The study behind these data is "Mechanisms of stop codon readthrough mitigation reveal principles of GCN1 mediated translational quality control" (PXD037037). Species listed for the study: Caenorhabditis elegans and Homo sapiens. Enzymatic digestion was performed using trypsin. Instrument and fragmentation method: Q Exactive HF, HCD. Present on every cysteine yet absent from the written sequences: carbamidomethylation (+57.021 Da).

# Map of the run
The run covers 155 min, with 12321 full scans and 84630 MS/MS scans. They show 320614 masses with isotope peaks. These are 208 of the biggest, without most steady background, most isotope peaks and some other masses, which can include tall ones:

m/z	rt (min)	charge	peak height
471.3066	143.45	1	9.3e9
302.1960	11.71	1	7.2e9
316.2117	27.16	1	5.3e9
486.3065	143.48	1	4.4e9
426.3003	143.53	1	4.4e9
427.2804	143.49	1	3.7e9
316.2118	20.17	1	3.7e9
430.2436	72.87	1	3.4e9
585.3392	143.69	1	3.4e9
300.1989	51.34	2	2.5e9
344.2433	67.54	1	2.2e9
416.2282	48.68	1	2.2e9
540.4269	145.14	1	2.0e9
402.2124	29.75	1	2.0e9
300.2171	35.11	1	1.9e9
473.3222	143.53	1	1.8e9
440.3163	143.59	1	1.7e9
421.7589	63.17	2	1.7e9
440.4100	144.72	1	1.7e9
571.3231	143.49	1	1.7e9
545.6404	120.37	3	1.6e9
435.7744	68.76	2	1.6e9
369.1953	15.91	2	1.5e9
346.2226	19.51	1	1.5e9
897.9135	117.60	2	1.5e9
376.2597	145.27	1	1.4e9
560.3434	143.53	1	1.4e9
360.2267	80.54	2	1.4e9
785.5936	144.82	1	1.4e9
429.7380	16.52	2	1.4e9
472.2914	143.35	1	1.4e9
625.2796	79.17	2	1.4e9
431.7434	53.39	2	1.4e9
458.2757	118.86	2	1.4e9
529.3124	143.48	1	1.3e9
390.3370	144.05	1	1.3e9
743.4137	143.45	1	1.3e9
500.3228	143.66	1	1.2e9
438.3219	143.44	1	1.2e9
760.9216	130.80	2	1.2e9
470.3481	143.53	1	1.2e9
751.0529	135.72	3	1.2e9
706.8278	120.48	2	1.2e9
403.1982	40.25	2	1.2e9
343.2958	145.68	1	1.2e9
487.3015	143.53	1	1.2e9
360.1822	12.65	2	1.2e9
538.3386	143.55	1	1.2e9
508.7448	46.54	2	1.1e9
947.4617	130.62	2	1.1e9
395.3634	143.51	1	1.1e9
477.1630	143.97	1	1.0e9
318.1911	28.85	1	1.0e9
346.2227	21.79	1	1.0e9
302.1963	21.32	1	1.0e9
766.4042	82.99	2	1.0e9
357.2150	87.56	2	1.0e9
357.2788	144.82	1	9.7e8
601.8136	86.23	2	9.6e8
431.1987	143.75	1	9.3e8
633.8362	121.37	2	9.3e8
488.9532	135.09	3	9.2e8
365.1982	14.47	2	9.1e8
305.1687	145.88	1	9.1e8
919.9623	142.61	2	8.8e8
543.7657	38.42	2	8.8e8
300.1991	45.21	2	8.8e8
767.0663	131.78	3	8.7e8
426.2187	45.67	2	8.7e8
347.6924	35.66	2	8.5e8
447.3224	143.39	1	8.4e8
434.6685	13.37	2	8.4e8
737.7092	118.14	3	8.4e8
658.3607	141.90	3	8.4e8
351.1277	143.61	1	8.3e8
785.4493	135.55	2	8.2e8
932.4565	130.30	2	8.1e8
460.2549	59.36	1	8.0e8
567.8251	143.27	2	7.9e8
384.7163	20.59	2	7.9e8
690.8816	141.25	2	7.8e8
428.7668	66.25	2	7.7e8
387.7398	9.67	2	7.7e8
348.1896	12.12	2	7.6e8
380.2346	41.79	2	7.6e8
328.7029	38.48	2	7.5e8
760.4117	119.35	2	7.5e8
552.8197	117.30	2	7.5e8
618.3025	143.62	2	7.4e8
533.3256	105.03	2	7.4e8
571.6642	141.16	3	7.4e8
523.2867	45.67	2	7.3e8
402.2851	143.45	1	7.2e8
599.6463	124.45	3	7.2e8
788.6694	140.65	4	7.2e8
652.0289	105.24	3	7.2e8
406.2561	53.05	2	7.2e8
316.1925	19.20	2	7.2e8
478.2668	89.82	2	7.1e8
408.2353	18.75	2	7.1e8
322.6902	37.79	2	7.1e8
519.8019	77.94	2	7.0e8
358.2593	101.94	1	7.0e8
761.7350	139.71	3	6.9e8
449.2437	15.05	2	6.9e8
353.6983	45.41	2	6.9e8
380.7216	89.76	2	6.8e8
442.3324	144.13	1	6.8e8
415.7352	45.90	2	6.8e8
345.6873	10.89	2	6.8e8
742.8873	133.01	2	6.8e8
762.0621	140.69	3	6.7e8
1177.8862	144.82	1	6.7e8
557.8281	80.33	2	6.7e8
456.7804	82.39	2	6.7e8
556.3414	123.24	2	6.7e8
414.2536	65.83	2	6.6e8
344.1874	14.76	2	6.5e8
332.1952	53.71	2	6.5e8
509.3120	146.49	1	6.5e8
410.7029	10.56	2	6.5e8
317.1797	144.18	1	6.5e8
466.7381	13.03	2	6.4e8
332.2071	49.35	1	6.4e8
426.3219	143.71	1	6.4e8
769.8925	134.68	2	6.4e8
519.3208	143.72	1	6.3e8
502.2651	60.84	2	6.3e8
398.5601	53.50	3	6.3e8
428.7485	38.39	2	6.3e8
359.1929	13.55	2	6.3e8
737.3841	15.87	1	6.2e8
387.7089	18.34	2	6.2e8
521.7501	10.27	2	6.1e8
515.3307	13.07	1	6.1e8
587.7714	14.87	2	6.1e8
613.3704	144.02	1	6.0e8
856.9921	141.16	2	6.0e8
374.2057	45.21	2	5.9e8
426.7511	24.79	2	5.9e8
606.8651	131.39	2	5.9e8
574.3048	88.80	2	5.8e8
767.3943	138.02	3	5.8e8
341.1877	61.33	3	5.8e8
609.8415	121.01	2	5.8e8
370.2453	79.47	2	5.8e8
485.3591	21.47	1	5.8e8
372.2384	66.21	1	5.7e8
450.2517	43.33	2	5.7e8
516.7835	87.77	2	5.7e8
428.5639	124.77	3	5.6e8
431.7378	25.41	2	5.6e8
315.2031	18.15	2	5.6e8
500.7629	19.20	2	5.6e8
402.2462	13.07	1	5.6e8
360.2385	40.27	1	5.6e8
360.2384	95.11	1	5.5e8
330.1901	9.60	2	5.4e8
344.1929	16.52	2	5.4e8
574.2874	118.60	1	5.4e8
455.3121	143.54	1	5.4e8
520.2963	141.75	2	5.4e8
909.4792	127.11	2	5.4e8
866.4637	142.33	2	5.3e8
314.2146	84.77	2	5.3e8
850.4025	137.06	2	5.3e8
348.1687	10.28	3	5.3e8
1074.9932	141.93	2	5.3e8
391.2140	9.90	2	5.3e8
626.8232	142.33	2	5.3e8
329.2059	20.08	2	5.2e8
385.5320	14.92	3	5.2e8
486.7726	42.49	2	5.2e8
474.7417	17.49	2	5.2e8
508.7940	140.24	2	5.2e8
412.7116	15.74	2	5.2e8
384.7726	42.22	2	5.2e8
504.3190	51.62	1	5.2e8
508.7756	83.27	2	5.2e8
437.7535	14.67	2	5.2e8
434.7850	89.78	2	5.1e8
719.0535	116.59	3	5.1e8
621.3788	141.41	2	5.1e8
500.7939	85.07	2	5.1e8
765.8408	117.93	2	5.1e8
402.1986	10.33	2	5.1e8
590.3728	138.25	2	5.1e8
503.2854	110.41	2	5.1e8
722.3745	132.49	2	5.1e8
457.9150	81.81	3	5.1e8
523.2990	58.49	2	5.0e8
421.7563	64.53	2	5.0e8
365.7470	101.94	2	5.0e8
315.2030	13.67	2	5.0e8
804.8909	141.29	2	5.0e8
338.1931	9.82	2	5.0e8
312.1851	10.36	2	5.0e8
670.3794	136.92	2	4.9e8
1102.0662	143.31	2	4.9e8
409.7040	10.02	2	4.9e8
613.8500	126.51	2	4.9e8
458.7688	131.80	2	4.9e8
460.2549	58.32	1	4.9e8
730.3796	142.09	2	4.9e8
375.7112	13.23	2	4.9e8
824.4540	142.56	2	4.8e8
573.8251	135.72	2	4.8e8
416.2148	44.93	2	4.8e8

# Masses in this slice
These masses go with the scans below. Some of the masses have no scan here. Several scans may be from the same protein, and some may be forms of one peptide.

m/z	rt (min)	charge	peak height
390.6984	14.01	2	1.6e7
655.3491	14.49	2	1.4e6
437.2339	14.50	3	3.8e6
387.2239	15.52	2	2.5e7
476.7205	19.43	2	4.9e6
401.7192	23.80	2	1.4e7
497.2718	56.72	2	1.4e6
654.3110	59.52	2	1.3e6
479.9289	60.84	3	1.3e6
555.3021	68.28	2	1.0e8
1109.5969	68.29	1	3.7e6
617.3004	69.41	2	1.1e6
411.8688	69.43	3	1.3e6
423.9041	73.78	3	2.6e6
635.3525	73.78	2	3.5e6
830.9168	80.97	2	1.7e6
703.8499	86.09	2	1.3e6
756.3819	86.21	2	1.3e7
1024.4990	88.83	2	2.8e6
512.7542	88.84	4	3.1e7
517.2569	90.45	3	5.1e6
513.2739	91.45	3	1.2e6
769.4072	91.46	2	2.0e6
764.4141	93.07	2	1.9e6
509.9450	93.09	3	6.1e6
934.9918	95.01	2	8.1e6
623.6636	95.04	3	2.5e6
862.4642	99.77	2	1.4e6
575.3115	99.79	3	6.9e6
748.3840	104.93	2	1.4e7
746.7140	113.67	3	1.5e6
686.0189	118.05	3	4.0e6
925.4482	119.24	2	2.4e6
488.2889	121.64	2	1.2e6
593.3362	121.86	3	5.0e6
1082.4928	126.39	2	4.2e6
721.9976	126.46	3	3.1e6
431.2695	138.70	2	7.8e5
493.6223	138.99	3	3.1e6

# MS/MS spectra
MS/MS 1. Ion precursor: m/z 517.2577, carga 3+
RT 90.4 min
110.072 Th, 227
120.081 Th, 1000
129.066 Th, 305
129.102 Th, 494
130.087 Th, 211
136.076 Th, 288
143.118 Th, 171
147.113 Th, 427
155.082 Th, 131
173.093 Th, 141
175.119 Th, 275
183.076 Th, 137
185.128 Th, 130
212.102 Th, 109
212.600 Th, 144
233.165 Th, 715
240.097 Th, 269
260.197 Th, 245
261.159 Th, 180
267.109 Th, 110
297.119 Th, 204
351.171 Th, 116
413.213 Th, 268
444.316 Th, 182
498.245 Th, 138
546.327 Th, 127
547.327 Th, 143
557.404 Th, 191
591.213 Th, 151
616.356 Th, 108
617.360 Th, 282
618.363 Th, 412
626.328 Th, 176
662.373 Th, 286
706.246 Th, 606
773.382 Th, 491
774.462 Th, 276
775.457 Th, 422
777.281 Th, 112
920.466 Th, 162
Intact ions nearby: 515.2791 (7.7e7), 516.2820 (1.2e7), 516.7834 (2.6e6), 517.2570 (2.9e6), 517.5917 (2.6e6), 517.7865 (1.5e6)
Annotated peaks: nothing assigned
Candidates, best first: not identified

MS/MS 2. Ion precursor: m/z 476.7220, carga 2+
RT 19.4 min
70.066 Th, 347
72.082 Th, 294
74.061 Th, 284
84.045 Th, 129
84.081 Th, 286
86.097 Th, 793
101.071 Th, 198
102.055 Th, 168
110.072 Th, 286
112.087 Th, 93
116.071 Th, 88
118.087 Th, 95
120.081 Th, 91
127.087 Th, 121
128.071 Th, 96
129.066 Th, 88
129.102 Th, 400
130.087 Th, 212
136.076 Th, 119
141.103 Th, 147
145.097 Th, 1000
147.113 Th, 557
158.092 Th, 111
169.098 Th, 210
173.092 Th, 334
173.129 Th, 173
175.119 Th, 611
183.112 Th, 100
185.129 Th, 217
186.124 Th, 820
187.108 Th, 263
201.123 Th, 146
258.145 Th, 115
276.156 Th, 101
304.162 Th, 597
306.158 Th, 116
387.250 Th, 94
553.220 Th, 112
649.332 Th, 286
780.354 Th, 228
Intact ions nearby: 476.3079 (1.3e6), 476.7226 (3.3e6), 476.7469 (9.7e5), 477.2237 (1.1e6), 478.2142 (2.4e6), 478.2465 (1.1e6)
Annotated peaks:
- y1 +K, 147.113
- y2 +E, 276.156
- y7, 780.354
- b2 +TA, 173.092
- y1-H2O, 129.102
- y1-NH3, 130.087
- y2-H2O, 258.145
- a1, 74.061
- a2, 145.097
- imm(E-H2O), 84.045
- imm(K-NH3), 84.081
- imm(E), 102.055
- imm(F), 120.081
Candidates, best first: {"TAGGENFEK": 0.90}
From: Neuronal immunoglobulin domain-containing protein rig-3 (rig-3, Q18806)

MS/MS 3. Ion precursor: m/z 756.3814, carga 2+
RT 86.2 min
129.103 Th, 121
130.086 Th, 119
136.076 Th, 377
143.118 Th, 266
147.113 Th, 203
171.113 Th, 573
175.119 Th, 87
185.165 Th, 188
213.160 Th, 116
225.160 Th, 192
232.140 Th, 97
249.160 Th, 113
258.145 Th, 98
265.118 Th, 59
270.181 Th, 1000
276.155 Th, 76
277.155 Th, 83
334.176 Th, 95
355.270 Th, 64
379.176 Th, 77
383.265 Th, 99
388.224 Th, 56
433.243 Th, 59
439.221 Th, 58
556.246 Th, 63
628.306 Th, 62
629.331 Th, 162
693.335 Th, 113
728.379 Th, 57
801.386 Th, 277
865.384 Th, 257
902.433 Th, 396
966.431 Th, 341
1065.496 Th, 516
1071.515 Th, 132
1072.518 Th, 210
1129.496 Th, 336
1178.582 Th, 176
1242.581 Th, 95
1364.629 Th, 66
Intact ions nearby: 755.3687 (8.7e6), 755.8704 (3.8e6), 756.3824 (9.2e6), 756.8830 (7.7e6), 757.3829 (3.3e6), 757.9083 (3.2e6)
Annotated peaks:
- y1 +R, 175.119
- y2 +G, 232.140
- y3 +M(+15.99), 379.176
- y6 +NTV, 693.335
- y8 +GD, 865.384
- y9 +T, 966.431
- y10 +Y, 1129.496
- y11 +I, 1242.581
- b2 +GI, 171.113
- b3 +V, 270.181
- b4 +I, 383.265
- y8-CH4SO, 801.386
- y9-CH4SO, 902.433
- y10-CH4SO, 1065.496
- y10-H2O++, 556.246
- y11-CH4SO, 1178.582
- a2, 143.118
- a4, 355.270
- IV-CO internal, 185.165
- IV internal, 213.160
- IY-CO internal, 249.160
- YT internal, 265.118
- IY internal, 277.155
- imm(Y), 136.076
Candidates, best first: {"GIVIYTGDNTVM(+15.99)GR": 0.99}
From: Sodium/potassium-transporting ATPase subunit alpha (eat-6, P90735)

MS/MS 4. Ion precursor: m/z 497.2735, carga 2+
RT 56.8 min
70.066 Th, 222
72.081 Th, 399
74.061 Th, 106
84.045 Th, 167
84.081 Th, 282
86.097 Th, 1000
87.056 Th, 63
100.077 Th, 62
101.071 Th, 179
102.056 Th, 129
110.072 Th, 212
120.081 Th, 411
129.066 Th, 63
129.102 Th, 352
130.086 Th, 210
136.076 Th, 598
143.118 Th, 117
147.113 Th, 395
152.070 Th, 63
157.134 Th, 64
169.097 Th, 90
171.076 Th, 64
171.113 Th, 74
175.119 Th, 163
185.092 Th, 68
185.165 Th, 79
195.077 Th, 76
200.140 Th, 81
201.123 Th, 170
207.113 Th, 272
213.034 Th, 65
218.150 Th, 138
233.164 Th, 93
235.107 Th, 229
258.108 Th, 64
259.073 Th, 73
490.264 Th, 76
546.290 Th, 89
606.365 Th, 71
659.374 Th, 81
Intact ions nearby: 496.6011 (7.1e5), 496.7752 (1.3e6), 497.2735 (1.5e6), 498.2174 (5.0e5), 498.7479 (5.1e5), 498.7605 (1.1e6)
Annotated peaks:
- y1 +K, 147.113
- y2 +A, 218.150
- y5 +FQL, 606.365
- y1-H2O, 129.102
- y1-NH3, 130.086
- y2-H2O, 200.140
- y2-NH3, 201.123
- a1, 101.071
- imm(T), 74.061
- imm(Q-NH3), 84.045
- imm(K-NH3), 84.081
- imm(L/I), 86.097
- imm(F), 120.081
Candidates, best first: {"QSTAFQLAK": 0.70}
From: Patatin-like phospholipase domain-containing protein ZK370.4 (ZK370.4, Q02331), if the peptide is right

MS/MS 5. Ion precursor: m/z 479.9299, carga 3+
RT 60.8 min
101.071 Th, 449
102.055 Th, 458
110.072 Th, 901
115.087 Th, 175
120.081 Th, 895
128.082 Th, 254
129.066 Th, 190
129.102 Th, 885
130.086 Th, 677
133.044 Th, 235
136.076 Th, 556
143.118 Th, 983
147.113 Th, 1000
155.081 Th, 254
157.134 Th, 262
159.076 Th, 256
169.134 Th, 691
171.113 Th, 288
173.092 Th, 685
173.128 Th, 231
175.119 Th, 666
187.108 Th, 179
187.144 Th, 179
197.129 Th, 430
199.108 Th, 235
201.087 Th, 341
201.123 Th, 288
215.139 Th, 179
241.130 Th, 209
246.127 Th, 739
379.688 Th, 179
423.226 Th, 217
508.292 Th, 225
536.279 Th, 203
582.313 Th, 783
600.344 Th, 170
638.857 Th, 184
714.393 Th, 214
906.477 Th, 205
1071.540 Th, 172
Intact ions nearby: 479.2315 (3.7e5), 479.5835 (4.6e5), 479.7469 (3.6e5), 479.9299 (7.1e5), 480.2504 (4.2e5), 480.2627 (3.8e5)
Annotated peaks:
- y1 +K, 147.113
- y5, 600.344
- y6 +N, 714.393
- y9 +EEV, 1071.540
- y9++, 536.279
- y11+++ +PV, 423.226
- b2 +GI, 171.113
- y1-H2O, 129.102
- y1-NH3, 130.086
- y2-NH3, 201.123
- a2, 143.118
- imm(E), 102.055
Candidates, best first: {"GIPVEEVNPREAK": 0.90}
From: Sodium/potassium-transporting ATPase subunit alpha (eat-6, P90735)

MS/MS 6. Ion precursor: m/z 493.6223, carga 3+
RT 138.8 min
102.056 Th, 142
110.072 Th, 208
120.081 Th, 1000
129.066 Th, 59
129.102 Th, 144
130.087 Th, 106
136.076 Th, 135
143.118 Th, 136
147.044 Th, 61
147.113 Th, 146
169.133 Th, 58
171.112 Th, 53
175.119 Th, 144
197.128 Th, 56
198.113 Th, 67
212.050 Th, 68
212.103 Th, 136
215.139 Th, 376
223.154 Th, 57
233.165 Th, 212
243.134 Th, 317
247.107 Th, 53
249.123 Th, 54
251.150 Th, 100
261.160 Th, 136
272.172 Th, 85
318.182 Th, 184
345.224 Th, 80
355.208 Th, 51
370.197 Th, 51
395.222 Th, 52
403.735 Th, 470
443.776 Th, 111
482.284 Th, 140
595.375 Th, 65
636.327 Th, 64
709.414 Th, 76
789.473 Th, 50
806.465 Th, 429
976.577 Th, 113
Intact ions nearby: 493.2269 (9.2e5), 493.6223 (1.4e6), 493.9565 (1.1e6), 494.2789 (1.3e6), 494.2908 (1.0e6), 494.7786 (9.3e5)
Annotated peaks:
- y1 +R, 175.119
- y3 +AV, 345.224
- y4 +H, 482.284
- y5 +I, 595.375
- y6 +N, 709.414
- y6++, 355.208
- y7 +P, 806.465
- y7++, 403.735
- y9 +GL, 976.577
- b2 +LE, 243.134
- y7-NH3++, 395.222
- a2, 215.139
- LG-CO internal, 143.118
- LG internal, 171.112
- PN internal, 212.103
- IH-CO internal, 223.154
- FL-CO internal, 233.165
- IH internal, 251.150
- FL internal, 261.160
- FLG internal, 318.182
- imm(E), 102.056
- imm(H), 110.072
- imm(F), 120.081
Candidates, best first: {"LEFLGLPNIHAVR": 0.99}
From: Phosphatidylinositol-3,5-bisphosphate 3-phosphatase MTMR3 (mtm-3, Q22712)

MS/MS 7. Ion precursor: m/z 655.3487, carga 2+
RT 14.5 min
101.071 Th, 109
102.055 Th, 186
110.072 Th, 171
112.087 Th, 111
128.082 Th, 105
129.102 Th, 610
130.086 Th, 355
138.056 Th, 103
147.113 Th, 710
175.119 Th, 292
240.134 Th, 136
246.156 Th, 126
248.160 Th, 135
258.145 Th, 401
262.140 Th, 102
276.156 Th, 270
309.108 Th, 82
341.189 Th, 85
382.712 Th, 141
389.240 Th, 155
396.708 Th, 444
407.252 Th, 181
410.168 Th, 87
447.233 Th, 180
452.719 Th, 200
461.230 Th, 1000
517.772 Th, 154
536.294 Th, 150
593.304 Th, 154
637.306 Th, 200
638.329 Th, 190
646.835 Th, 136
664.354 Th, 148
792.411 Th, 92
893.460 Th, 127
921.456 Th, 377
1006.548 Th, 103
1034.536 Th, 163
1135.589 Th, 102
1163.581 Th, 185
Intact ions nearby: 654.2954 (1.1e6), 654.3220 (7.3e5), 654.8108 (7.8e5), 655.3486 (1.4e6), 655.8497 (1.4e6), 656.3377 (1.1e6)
Annotated peaks:
- y1 +K, 147.113
- y2 +E, 276.156
- y3 +L, 389.240
- b3 +RIH, 407.252
- b4 +E, 536.294
- b5 +Q, 664.354
- b6 +Q, 792.411
- b6++, 396.708
- b7 +E, 921.456
- b7++, 461.230
- b8 +L, 1034.536
- b8++, 517.772
- b9 +E, 1163.581
- y1-H2O, 129.102
- y1-NH3, 130.086
- y2-H2O, 258.145
- b7-NH3++, 452.719
- a7, 893.460
- a8, 1006.548
- a9, 1135.589
- prec-NH3++, 646.835
- imm(Q), 101.071
- imm(E), 102.055
- imm(H), 110.072
- imm(R-NH3), 112.087
Candidates, best first: {"RIHEQQELEK": 0.99}
From: Nulp1-pending protein (CELE_K07A12.1, P90919)

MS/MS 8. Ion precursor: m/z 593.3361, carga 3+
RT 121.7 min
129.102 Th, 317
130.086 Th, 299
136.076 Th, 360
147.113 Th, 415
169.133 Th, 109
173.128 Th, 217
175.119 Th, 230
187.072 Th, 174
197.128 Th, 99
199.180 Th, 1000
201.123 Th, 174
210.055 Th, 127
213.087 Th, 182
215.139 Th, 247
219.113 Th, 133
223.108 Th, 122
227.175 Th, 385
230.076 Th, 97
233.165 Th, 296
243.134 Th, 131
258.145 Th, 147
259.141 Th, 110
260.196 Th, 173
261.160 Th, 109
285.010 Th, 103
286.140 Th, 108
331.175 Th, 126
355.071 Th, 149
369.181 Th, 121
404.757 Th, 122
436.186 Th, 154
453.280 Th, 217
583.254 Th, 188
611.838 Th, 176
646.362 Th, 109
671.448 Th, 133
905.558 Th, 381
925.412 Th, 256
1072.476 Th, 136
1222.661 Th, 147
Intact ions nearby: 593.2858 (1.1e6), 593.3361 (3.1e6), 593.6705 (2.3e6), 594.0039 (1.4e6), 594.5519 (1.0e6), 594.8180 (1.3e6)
Annotated peaks:
- y1 +K, 147.113
- y2 +L, 260.196
- y6, 671.448
- y7++ +H, 404.757
- y8 +P, 905.558
- y8++, 453.280
- y11 +GEM, 1222.661
- y11++, 611.838
- b2 +LL, 227.175
- y1-H2O, 129.102
- y1-NH3, 130.086
- a2, 199.180
- TV-CO internal, 173.128
- GE internal, 187.072
- TV internal, 201.123
- LE-CO internal, 215.139
- LE internal, 243.134
- TVG internal, 258.145
- VGE internal, 286.140
Candidates, best first: {"LLETVGEMPHGQILLK": 0.90}
From: Calponin-homology (CH) domain-containing protein (aspm-1, O17666)

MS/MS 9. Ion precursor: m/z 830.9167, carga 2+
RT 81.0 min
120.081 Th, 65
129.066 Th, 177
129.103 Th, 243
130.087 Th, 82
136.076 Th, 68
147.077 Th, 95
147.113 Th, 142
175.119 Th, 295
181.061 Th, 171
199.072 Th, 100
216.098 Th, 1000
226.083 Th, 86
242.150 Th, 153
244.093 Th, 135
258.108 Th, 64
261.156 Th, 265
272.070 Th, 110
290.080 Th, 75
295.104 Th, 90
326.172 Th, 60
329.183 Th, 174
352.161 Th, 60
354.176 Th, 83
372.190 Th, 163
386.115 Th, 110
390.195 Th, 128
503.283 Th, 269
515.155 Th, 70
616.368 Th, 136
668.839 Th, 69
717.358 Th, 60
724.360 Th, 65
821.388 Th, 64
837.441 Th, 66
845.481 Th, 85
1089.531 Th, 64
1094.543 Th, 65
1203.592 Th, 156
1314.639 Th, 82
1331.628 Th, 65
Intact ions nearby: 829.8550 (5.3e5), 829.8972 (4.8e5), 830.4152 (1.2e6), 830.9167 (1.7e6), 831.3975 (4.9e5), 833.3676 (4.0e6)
Annotated peaks:
- y1 +K, 147.113
- y2 +N, 261.156
- y3 +E, 390.195
- y4 +L, 503.283
- y5 +I, 616.368
- y7 +TQ, 845.481
- y9 +DE, 1089.531
- y10 +N, 1203.592
- y11 +Q, 1331.628
- b2 +SQ, 216.098
- b3 +L, 329.183
- y1-H2O, 129.103
- y1-NH3, 130.087
- y3-H2O, 372.190
- b2-NH3, 199.072
- EN-H2O internal, 226.083
- QL internal, 242.150
- EN internal, 244.093
Candidates, best first: {"SQLQNDETQILENK with an M+1 precursor": 0.99}
From: Calponin-homology (CH) domain-containing protein (aspm-1, O17666)

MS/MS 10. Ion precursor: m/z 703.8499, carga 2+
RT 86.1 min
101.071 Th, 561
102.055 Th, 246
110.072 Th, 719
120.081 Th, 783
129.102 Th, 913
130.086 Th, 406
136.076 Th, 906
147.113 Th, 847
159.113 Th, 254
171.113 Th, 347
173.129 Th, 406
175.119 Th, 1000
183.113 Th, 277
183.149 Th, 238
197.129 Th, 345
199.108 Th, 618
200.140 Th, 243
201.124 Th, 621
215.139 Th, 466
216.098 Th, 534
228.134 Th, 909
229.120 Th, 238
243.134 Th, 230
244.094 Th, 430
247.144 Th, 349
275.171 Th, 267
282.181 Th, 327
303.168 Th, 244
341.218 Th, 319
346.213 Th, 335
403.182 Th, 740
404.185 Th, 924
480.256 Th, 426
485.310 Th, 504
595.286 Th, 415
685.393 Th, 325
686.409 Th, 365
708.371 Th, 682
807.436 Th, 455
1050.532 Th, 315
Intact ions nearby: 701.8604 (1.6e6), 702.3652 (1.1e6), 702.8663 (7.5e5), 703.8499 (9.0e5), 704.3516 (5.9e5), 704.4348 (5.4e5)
Annotated peaks:
- y1 +R, 175.119
- y4 +YAA, 480.256
- y5 +D, 595.286
- y6 +I, 708.371
- y7 +V, 807.436
- y9 +DQ, 1050.532
- b2 +ID, 229.120
- a2, 201.124
- QVI internal, 341.218
- imm(Q), 101.071
- imm(Y), 136.076
Candidates, best first: {"IDQDQVIDYAAR": 0.99}
From: Probable methionine synthase (metr-1, Q09582)

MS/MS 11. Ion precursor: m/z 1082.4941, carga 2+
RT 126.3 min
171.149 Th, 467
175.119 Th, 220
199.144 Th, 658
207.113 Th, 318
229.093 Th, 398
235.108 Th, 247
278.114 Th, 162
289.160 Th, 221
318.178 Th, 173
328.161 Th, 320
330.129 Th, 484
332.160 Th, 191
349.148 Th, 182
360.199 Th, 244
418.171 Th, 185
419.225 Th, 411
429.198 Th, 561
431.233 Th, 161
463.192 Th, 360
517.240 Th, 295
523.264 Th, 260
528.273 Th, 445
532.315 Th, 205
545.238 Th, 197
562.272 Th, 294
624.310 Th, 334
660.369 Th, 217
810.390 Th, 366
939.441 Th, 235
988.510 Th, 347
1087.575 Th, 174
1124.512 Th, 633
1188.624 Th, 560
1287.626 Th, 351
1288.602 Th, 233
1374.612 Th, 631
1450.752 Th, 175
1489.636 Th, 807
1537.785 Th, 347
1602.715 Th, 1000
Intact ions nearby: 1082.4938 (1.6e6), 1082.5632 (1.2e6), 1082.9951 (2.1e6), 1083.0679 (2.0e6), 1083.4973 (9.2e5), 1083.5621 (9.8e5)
Annotated peaks:
- y1 +R, 175.119
- y2 +N, 289.160
- y3 +A, 360.199
- y4 +Y, 523.264
- y5 +T, 624.310
- y6 +W, 810.390
- y7 +E, 939.441
- y9 +GQ, 1124.512
- y11 +SY, 1374.612
- y12 +D, 1489.636
- y13 +L, 1602.715
- b2 +AY, 235.108
- b3 +N, 349.148
- b4 +N, 463.192
- b5 +V, 562.272
- b5-NH3, 545.238
- a2, 207.113
- NN internal, 229.093
- YN internal, 278.114
- NNV internal, 328.161
Candidates, best first: {"AYNNVLDSYGQEWTYANR": 0.99}
From: Sodium/potassium-transporting ATPase subunit alpha (eat-6, P90735)
Likely interfering peptide: VVVDDVSYVTVNDVQITGNK (2+), giving b2 199.144, y3 318.178, y4 419.225, y6 660.369, y9 988.510, y10 1087.575, y11 1188.624, y13 1450.752, y14 1537.785

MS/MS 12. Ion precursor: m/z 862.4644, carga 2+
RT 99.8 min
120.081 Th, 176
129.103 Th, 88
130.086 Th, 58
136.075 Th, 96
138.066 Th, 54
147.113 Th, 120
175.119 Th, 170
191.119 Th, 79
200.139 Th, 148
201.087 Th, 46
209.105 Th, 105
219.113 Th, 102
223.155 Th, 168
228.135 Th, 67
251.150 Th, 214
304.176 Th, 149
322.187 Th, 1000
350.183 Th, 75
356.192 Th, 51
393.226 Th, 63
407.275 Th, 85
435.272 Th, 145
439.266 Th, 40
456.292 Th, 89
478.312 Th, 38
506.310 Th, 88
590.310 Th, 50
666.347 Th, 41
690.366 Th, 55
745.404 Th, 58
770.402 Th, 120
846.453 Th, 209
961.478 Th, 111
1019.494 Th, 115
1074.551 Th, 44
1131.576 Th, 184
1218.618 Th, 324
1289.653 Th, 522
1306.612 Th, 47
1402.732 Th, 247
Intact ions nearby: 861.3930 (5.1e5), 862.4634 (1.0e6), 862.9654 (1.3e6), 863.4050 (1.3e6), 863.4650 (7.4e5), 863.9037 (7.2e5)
Annotated peaks:
- y1 +R, 175.119
- y4 +PIA, 456.292
- y7 +GMT, 745.404
- y8 +T, 846.453
- y9 +D, 961.478
- y10 +L, 1074.551
- y11 +G, 1131.576
- y12 +S, 1218.618
- y13 +A, 1289.653
- y14 +L, 1402.732
- y15++ +H, 770.402
- b3 +IAH, 322.187
- b4 +L, 435.272
- b5 +A, 506.310
- y4-NH3, 439.266
- b3-H2O, 304.176
- a4, 407.275
- a5, 478.312
- AH internal, 209.105
- HL-CO internal, 223.155
- HL internal, 251.150
- AHLA internal, 393.226
Candidates, best first: {"IAHLASGLDTGMTPIAR": 0.99}
From: Sodium/potassium-transporting ATPase subunit alpha (eat-6, P90735)

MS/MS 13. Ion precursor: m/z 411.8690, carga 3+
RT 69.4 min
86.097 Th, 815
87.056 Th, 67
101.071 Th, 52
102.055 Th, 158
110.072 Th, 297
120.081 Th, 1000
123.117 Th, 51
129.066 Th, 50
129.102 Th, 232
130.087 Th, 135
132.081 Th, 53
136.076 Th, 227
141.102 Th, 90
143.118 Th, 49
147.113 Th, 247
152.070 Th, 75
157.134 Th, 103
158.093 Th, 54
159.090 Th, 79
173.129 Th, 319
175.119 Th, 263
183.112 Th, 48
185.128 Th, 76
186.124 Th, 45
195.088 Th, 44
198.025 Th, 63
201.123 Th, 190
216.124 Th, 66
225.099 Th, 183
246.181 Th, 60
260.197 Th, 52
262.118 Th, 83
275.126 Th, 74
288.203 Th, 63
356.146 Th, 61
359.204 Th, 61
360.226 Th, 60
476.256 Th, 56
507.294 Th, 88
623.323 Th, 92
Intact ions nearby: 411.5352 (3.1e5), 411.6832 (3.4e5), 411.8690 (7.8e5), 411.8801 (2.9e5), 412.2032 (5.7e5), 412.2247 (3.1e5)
Annotated peaks:
- y1 +K, 147.113
- y2 +V, 246.181
- y3 +N, 360.226
- y4 +F, 507.294
- b2 +SH, 225.099
- y1-H2O, 129.102
- y1-NH3, 130.087
- PEE internal, 356.146
- imm(N), 87.056
- imm(E), 102.055
- imm(H), 110.072
- imm(F), 120.081
Candidates, best first: {"SHPEEFFNVK": 0.99}
From: Activator of Hsp90 ATPase homolog 1-like protein (C18A11.1, Q18070)

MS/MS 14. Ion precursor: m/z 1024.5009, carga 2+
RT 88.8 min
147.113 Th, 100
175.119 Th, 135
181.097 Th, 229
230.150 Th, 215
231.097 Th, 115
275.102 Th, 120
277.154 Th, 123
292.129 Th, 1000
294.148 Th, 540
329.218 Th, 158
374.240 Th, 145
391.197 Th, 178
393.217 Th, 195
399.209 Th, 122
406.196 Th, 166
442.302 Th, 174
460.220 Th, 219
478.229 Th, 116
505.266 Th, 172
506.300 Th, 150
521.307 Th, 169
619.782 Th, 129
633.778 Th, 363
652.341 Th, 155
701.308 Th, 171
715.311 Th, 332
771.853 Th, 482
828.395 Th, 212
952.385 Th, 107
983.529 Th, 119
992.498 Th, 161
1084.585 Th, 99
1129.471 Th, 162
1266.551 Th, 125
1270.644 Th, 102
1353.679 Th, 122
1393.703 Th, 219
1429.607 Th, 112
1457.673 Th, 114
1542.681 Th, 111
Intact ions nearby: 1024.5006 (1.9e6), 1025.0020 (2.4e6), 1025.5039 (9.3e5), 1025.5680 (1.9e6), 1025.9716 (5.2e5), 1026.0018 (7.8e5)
Annotated peaks:
- y1 +K, 147.113
- y2 +M(+15.99), 294.148
- y3 +V, 393.217
- y4 +L, 506.300
- y12, 1457.673
- b2 +YQ, 292.129
- b3 +V, 391.197
- b4 +S, 478.229
- b11, 1266.551
- b11++, 633.778
- b12 +Y, 1429.607
- b12++, 715.311
- b13++ +L, 771.853
- b14++ +L, 828.395
- y2-CH4SO, 230.150
- y3-CH4SO, 329.218
- y4-CH4SO, 442.302
- b2-NH3, 275.102
- b4-H2O, 460.220
- prec-CH4SO++, 992.498
- YL internal, 277.154
Candidates, best first: {"YQVSIHDNGDHYLLVM(+15.99)K": 0.99}
From: Sodium/potassium-transporting ATPase subunit alpha (eat-6, P90735)

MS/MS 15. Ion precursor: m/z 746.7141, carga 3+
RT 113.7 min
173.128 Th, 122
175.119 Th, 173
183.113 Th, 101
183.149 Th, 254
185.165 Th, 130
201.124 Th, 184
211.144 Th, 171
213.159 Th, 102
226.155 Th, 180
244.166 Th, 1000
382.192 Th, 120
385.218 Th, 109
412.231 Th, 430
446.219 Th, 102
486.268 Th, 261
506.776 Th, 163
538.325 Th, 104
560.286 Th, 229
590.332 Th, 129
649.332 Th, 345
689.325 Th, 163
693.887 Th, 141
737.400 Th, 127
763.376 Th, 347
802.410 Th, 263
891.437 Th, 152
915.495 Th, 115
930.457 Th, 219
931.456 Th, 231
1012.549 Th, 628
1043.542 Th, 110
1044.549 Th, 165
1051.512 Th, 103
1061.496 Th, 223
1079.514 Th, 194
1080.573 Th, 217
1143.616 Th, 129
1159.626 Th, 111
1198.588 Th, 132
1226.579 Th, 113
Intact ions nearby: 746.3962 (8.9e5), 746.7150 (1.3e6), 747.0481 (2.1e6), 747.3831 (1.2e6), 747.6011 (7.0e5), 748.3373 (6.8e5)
Annotated peaks:
- y4, 560.286
- y5 +E, 689.325
- y6 +I, 802.410
- y7 +I, 915.495
- y8 +P, 1012.549
- y8++, 506.776
- y9 +F, 1159.626
- b3 +RVE, 385.218
- b4 +T, 486.268
- b5 +Y, 649.332
- b6 +N, 763.376
- b6++, 382.192
- b7 +Q, 891.437
- b7++, 446.219
- b9 +ST, 1079.514
- b10 +F, 1226.579
- b9-H2O, 1061.496
- a9, 1051.512
- a10, 1198.588
- PI-CO internal, 183.149
- PI internal, 211.144
- PIIEH internal, 590.332
- PIIEHF internal, 737.400
Candidates, best first: {"RVETYNQSTFPIIEHFEK": 0.99}
From: UMP-CMP kinase 1 (C29F7.3, O17622)

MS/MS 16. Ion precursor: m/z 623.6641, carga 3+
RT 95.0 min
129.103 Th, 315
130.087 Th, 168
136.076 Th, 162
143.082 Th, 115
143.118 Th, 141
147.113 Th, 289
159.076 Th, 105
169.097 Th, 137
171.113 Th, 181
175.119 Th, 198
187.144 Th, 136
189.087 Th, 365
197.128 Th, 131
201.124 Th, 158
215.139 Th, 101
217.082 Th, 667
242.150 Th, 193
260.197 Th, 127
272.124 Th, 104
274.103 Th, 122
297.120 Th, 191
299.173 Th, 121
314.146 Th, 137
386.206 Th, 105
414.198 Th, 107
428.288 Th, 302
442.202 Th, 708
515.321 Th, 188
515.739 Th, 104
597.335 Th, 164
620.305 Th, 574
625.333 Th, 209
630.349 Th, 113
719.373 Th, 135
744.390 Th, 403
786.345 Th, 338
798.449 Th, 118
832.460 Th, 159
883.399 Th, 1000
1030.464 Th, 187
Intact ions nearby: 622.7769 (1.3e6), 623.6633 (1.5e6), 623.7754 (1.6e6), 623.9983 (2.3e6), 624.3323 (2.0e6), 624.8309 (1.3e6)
Annotated peaks:
- y1 +K, 147.113
- y2 +L, 260.197
- y4 +PA, 428.288
- y5 +S, 515.321
- y6 +D, 630.349
- y7 +N, 744.390
- b3 +QGQ, 314.146
- b6 +IVA, 597.335
- y1-H2O, 129.103
- y1-NH3, 130.087
- b3-NH3, 297.120
- DGV internal, 272.124
- TGD internal, 274.103
- GQI internal, 299.173
Candidates, best first: {"QGQIVAVTGDGVNDSPALK": 0.90}
From: Sodium/potassium-transporting ATPase subunit alpha (eat-6, P90735)
Likely interfering peptide: AADGVIVPGGFDK (2+), giving b2 143.082, b5 414.198, y6 620.305, y7 719.373, y8 832.460

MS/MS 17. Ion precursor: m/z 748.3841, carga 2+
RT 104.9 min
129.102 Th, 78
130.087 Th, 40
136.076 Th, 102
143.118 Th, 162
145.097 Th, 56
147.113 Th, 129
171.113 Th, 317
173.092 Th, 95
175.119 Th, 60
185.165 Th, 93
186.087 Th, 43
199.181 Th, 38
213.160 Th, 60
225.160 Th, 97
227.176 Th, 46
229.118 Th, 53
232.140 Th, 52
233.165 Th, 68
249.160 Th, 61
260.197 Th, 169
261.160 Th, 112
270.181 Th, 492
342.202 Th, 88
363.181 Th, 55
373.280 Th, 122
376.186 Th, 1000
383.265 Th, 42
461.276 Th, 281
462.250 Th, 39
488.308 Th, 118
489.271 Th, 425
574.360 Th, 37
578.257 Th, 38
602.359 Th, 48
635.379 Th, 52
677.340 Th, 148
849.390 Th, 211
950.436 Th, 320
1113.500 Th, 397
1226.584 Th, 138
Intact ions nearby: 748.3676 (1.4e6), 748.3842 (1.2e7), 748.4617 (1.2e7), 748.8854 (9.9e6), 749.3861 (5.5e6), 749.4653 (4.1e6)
Relative to scan 3, this peptide measures about 15.99 Da lighter. Shared peaks include that scan's b2, b3, b4, y1 and y2. Moved by the same mass: scan 3's y3 to 363.181, y6 to 677.340, y8 to 849.390, y9 to 950.436, y10 to 1113.500.
Annotated peaks:
- y1 +R, 175.119
- y2 +G, 232.140
- y3 +M, 363.181
- y4 +V, 462.250
- y6 +NT, 677.340
- y8 +GD, 849.390
- y9 +T, 950.436
- y10 +Y, 1113.500
- y11 +I, 1226.584
- b2 +GI, 171.113
- b3 +V, 270.181
- b4 +I, 383.265
- a2, 143.118
- IV-CO internal, 185.165
- IV internal, 213.160
- imm(Y), 136.076
Candidates, best first: {"GIVIYTGDNTVMGR": 0.99}
From: Sodium/potassium-transporting ATPase subunit alpha (eat-6, P90735)

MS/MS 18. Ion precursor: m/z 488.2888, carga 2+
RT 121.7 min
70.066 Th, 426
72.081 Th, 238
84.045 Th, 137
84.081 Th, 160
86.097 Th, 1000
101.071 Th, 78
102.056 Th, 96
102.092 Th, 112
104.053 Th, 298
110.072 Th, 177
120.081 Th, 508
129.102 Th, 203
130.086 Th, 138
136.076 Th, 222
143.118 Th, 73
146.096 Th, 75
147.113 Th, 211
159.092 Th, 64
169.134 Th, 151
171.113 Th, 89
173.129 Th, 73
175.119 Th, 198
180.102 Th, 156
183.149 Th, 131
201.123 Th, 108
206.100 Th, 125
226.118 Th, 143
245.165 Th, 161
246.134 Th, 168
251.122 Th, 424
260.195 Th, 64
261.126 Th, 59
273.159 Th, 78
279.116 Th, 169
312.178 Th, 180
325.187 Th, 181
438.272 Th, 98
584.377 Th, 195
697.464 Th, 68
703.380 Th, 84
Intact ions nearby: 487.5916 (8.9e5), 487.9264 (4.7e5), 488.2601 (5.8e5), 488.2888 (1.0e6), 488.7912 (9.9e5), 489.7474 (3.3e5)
Annotated peaks:
- y1 +K, 147.113
- y2 +I, 260.195
- y5 +PQV, 584.377
- y6 +L, 697.464
- b2 +MF, 279.116
- y1-H2O, 129.102
- y1-NH3, 130.086
- a2, 251.122
- PQ internal, 226.118
- PQV internal, 325.187
- LPQV internal, 438.272
- imm(P), 70.066
- imm(V), 72.081
- imm(Q-NH3), 84.045
- imm(K-NH3), 84.081
- imm(L/I), 86.097
- imm(Q), 101.071
- imm(M), 104.053
- imm(F), 120.081
Candidates, best first: {"MFLPQVIK": 0.65}
From: Probable methionine synthase (metr-1, Q09582) (or a close relative), if the peptide is right

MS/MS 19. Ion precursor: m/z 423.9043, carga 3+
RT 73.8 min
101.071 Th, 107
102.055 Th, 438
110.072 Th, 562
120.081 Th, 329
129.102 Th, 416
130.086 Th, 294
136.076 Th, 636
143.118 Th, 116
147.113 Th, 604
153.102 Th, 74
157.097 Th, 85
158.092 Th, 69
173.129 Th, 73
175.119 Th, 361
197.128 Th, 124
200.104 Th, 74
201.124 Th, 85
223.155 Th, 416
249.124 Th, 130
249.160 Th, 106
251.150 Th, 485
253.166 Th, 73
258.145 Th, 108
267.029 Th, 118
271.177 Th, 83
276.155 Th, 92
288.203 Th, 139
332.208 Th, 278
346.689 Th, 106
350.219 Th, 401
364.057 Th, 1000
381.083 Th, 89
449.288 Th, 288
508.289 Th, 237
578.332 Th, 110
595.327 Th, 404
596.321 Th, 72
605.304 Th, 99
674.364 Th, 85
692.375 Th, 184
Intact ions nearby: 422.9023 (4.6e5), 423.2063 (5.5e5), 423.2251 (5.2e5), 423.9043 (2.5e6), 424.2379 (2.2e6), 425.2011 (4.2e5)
Annotated peaks:
- y1 +R, 175.119
- y2 +I, 288.203
- y4 +GY, 508.289
- y5 +S, 595.327
- y6 +P, 692.375
- y6++, 346.689
- b2 +HI, 251.150
- b3 +V, 350.219
- b4 +V, 449.288
- b5 +E, 578.332
- y1-NH3, 158.092
- y2-NH3, 271.177
- y6-H2O, 674.364
- b3-H2O, 332.208
- a2, 223.155
- imm(E), 102.055
- imm(H), 110.072
- imm(Y), 136.076
Candidates, best first: {"HIVVEPSGYIR": 0.99}
From: Neurotransmitter-gated ion-channel ligand-binding domain-containing protein (lgc-34, O17274)

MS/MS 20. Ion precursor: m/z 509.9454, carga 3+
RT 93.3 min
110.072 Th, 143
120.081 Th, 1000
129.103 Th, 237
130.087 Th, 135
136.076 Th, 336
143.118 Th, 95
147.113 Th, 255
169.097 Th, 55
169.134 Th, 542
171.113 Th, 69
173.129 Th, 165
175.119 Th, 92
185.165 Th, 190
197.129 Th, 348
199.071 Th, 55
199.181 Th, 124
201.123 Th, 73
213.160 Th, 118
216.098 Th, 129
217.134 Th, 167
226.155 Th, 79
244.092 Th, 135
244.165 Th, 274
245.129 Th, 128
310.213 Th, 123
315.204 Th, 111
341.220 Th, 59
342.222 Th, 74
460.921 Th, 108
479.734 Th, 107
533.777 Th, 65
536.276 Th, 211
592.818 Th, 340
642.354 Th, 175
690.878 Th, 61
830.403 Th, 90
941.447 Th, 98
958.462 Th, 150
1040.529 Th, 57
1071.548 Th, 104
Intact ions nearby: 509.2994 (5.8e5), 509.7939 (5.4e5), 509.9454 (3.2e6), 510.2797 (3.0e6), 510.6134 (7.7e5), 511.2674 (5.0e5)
Annotated peaks:
- y1 +K, 147.113
- y2 +P, 244.165
- y3 +A, 315.204
- y7, 830.403
- y8 +Q, 958.462
- y8++, 479.734
- y9 +L, 1071.548
- y9++, 536.276
- y10++ +L, 592.818
- y11++ +V, 642.354
- y12++ +P, 690.878
- y12+++, 460.921
- b2 +FP, 245.129
- y1-H2O, 129.103
- y1-NH3, 130.087
- y2-H2O, 226.155
- a2, 217.134
- AP internal, 169.097
- PV-CO internal, 169.134
- VL-CO internal, 185.165
- PV internal, 197.129
- VL internal, 213.160
- PVL internal, 310.213
- imm(F), 120.081
Candidates, best first: {"FPVLLQEDRDAPK": 0.99}
From: dolichyl-phosphate beta-glucosyltransferase (algn-5, Q8WSL9)

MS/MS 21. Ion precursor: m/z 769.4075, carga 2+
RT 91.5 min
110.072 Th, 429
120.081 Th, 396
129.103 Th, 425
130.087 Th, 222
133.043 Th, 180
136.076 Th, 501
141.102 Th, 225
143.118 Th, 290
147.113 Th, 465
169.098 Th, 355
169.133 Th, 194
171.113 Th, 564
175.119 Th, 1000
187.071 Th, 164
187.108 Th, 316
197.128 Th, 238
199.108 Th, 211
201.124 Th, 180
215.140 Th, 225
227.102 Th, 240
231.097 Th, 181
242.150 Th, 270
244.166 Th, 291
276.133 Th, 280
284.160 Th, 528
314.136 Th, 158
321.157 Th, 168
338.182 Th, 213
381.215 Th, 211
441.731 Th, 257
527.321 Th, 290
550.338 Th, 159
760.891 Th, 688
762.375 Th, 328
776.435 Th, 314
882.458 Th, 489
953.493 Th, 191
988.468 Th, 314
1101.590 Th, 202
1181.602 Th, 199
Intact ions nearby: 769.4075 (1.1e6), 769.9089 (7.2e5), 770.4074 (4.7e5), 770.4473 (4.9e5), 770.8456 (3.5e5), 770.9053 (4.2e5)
Annotated peaks:
- y1 +R, 175.119
- y2 +Y, 338.182
- y4 +IV, 550.338
- y6 +PE, 776.435
- y9 +YLE, 1181.602
- b6, 762.375
- b8 +PE, 988.468
- y2-NH3, 321.157
- prec-NH3++, 760.891
- imm(Y), 136.076
Candidates, best first: {"RAEYLEPEIVYR": 0.90}
From: dolichyl-phosphate beta-glucosyltransferase (algn-5, Q8WSL9)

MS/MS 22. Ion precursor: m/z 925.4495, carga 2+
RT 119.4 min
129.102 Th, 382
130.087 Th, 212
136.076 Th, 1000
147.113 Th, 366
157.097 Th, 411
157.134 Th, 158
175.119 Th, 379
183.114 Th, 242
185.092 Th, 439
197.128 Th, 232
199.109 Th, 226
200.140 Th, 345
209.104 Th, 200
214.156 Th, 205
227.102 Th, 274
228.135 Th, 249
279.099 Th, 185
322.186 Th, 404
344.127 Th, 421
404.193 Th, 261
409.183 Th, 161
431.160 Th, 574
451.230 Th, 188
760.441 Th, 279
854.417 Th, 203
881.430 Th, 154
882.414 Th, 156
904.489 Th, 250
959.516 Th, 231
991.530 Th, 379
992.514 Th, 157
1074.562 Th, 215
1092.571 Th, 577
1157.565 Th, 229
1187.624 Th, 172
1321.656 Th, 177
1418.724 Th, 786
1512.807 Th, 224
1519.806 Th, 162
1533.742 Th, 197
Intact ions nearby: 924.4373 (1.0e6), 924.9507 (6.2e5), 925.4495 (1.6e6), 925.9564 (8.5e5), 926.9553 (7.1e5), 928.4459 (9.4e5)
Annotated peaks:
- y1 +R, 175.119
- y2 +F, 322.186
- y3 +E, 451.230
- y6 +PLV, 760.441
- y8 +GS, 904.489
- y9 +S, 991.530
- y10 +T, 1092.571
- y12 +TQ, 1321.656
- y13 +P, 1418.724
- y14 +D, 1533.742
- y16++ +PM, 881.430
- b2 +SP, 185.092
- b4 +MD, 431.160
- y10-H2O, 1074.562
- a2, 157.097
- PT internal, 199.109
- PMD internal, 344.127
Candidates, best first: {"SPMDPTQTSGSPLVEFR with an M+1 precursor": 0.99}
From: Calponin-homology (CH) domain-containing protein (aspm-1, O17666)

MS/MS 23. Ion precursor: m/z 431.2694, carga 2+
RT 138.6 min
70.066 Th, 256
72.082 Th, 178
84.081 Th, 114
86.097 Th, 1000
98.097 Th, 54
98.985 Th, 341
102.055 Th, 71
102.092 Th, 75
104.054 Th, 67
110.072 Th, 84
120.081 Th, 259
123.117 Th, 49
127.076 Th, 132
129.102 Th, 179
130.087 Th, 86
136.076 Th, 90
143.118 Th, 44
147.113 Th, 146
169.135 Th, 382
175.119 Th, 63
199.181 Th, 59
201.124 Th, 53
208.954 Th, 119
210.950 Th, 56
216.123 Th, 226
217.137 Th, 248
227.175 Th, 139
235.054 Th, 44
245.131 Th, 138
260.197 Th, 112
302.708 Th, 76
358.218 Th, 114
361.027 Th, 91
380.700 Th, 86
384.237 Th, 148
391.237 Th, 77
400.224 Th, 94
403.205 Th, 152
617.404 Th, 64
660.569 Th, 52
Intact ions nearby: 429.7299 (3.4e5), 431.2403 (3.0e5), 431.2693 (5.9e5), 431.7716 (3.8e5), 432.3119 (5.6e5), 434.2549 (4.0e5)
Annotated peaks:
- y1 +K, 147.113
- y2 +L, 260.197
- y3 +M, 391.237
- y5 +LL, 617.404
- b2 +LM, 245.131
- b3 +L, 358.218
- y1-H2O, 129.102
- y1-NH3, 130.087
- a2, 217.137
- imm(K-NH3), 84.081
- imm(L/I), 86.097
- imm(M), 104.054
Candidates, best first: {"LMLLMLK": 0.99}
From: Calponin-homology (CH) domain-containing protein (aspm-1, O17666)

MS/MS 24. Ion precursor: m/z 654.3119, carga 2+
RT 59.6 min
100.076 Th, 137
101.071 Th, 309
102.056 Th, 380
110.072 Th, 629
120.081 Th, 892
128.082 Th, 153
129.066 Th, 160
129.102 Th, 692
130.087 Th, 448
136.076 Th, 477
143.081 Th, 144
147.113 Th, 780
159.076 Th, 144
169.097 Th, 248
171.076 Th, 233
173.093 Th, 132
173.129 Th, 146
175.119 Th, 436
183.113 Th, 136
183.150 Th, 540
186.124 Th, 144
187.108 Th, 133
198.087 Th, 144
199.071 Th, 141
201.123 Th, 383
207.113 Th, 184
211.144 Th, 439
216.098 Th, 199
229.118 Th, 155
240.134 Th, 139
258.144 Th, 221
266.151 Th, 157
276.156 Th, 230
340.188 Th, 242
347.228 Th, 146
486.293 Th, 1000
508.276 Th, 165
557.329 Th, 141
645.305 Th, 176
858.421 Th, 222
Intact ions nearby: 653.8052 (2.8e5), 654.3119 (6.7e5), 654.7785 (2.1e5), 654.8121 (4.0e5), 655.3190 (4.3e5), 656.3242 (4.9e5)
Annotated peaks:
- y1 +K, 147.113
- y3 +SI, 347.228
- y8, 858.421
- b2 +QS, 216.098
- y1-H2O, 129.102
- y1-NH3, 130.087
- b2-H2O, 198.087
- b2-NH3, 199.071
- a1, 101.071
- prec-H2O++, 645.305
- imm(F), 120.081
- imm(Y), 136.076
Candidates, best first: {"QSSFSSSSYSIK": 0.90}
From: Calponin-homology (CH) domain-containing protein (aspm-1, O17666)

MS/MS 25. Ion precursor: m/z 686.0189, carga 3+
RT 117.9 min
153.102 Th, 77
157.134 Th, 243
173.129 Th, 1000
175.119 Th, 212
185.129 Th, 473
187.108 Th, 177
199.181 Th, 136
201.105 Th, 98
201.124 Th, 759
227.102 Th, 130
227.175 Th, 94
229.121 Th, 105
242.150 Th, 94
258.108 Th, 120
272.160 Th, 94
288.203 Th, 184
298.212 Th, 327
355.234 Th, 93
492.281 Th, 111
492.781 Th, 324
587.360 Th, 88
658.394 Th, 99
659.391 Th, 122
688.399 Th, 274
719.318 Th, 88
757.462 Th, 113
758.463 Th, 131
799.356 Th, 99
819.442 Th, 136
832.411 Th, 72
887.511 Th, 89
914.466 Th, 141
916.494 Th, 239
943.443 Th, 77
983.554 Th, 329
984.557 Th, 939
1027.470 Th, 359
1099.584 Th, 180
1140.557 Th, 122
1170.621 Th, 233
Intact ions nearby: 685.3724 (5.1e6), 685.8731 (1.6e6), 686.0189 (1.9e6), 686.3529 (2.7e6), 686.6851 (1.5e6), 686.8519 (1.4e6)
Annotated peaks:
- y1 +R, 175.119
- y2 +I, 288.203
- y5 +AVE, 587.360
- y6 +T, 688.399
- y7 +M, 819.442
- y8 +P, 916.494
- y16++, 914.466
- b2 +VE, 229.121
- b9, 1027.470
- b10 +L, 1140.557
- a2, 201.124
Candidates, best first: {"VESIDRDPDLPMTAVEIR": 0.90}
From: Neuronal immunoglobulin domain-containing protein rig-3 (rig-3, Q18806)
Likely interfering peptide: SLADPEVQEILR (2+), giving b3 272.160, y5 658.394, y6 757.462, y8 983.554

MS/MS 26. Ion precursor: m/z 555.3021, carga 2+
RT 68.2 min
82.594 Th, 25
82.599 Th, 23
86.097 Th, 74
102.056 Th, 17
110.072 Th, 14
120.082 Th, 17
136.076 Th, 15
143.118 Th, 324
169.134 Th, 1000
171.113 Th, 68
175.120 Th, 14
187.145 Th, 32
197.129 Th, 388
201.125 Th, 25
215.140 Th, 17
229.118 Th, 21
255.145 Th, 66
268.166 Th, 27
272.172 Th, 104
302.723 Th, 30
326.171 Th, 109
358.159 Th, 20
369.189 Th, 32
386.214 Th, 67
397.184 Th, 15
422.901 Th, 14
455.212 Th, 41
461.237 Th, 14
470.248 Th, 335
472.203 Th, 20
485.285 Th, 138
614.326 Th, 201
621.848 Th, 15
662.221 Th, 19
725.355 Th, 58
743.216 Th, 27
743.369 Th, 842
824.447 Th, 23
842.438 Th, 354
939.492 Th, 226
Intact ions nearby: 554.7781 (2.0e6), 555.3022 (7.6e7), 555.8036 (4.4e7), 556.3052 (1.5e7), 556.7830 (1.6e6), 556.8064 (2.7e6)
Relative to scan 5, the neutral mass is about 328.18 Da lighter. Shared peaks include scan 5's b2. Shifted by that mass: that scan's y5 to 272.172 (y2 here), y6 to 386.214 (y3 here), y9 to 743.369 (y6 here).
Annotated peaks:
- y1 +R, 175.120
- y2 +P, 272.172
- y3 +N, 386.214
- y4 +V, 485.285
- y5 +E, 614.326
- y6 +E, 743.369
- y7 +V, 842.438
- y8 +P, 939.492
- y8++, 470.248
- b2 +GI, 171.113
- b3 +P, 268.166
- y2-NH3, 255.145
- y3-NH3, 369.189
- y6-H2O, 725.355
- a2, 143.118
- PV-CO internal, 169.134
- PV internal, 197.129
- VE-CO internal, 201.125
- VE internal, 229.118
- PVE internal, 326.171
- VEE internal, 358.159
- PVEE internal, 455.212
- EEVN internal, 472.203
- imm(L/I), 86.097
- imm(E), 102.056
Candidates, best first: {"GIPVEEVNPR": 0.99}
From: Sodium/potassium-transporting ATPase subunit alpha (eat-6, P90735)

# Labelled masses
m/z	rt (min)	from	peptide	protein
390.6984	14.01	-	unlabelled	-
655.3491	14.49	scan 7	RIHEQQELEK	Nulp1-pending protein (P90919)
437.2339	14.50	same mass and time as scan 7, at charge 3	RIHEQQELEK	Nulp1-pending protein (P90919)
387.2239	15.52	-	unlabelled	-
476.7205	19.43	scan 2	TAGGENFEK	rig-3
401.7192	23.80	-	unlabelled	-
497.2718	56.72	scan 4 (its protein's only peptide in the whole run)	QSTAFQLAK (uncertain)	ZK370.4, if the peptide is right (rests on one peptide)
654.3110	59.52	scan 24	QSSFSSSSYSIK	aspm-1
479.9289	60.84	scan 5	GIPVEEVNPREAK	eat-6
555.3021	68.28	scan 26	GIPVEEVNPR	eat-6
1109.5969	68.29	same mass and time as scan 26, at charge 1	GIPVEEVNPR	eat-6
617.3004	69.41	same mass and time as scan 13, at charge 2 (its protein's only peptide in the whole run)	SHPEEFFNVK	C18A11.1 (rests on one peptide)
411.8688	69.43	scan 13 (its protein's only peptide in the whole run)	SHPEEFFNVK	C18A11.1 (rests on one peptide)
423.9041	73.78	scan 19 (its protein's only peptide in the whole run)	HIVVEPSGYIR	lgc-34 (rests on one peptide)
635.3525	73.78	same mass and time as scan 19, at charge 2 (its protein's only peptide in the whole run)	HIVVEPSGYIR	lgc-34 (rests on one peptide)
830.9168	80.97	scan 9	SQLQNDETQILENK with an M+1 precursor	aspm-1
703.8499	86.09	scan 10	IDQDQVIDYAAR	metr-1
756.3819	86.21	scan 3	GIVIYTGDNTVM(+15.99)GR	eat-6
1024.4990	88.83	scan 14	YQVSIHDNGDHYLLVM(+15.99)K	eat-6
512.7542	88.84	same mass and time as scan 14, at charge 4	YQVSIHDNGDHYLLVM(+15.99)K	eat-6
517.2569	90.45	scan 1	unlabelled	-
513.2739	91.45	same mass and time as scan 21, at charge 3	RAEYLEPEIVYR	algn-5
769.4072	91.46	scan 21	RAEYLEPEIVYR	algn-5
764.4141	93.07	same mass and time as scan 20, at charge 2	FPVLLQEDRDAPK	algn-5
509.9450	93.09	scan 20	FPVLLQEDRDAPK	algn-5
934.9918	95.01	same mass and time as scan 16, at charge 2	QGQIVAVTGDGVNDSPALK	eat-6
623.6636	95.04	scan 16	QGQIVAVTGDGVNDSPALK	eat-6
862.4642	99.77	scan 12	IAHLASGLDTGMTPIAR	eat-6
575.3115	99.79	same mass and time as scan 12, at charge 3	IAHLASGLDTGMTPIAR	eat-6
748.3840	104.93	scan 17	GIVIYTGDNTVMGR	eat-6
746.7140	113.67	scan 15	RVETYNQSTFPIIEHFEK	C29F7.3
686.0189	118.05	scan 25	VESIDRDPDLPMTAVEIR	rig-3
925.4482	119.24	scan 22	SPMDPTQTSGSPLVEFR with an M+1 precursor	aspm-1
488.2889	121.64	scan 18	MFLPQVIK (uncertain)	metr-1 (or a close relative), if the peptide is right
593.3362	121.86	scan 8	LLETVGEMPHGQILLK	aspm-1
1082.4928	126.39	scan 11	AYNNVLDSYGQEWTYANR	eat-6
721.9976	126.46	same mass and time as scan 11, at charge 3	AYNNVLDSYGQEWTYANR	eat-6
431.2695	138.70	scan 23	LMLLMLK	aspm-1
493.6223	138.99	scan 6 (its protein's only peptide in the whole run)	LEFLGLPNIHAVR	mtm-3 (rests on one peptide)

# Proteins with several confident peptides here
- Scans 2 and 25: 2 peptides of Neuronal immunoglobulin domain-containing protein rig-3 (rig-3, Q18806). These scans cover residues 128-136 and 367-384 of its 487 residues.
- Scans 3, 5, 11, 12, 14, 16, 17 and 26: 7 peptides of Sodium/potassium-transporting ATPase subunit alpha (eat-6, P90735). These scans cover residues 234-264, 465-481, 622-634, 681-699 and 867-884 of its 996 residues.
- Scans 8, 9, 22, 23 and 24: 5 peptides of Calponin-homology (CH) domain-containing protein (aspm-1, O17666). These scans cover residues 365-380, 819-835, 946-959, 1116-1122 and 1149-1160 of its 1186 residues.
- Scans 20 and 21: 2 peptides of dolichyl-phosphate beta-glucosyltransferase (algn-5, Q8WSL9). These scans cover residues 44-55 and 62-74 of its 339 residues.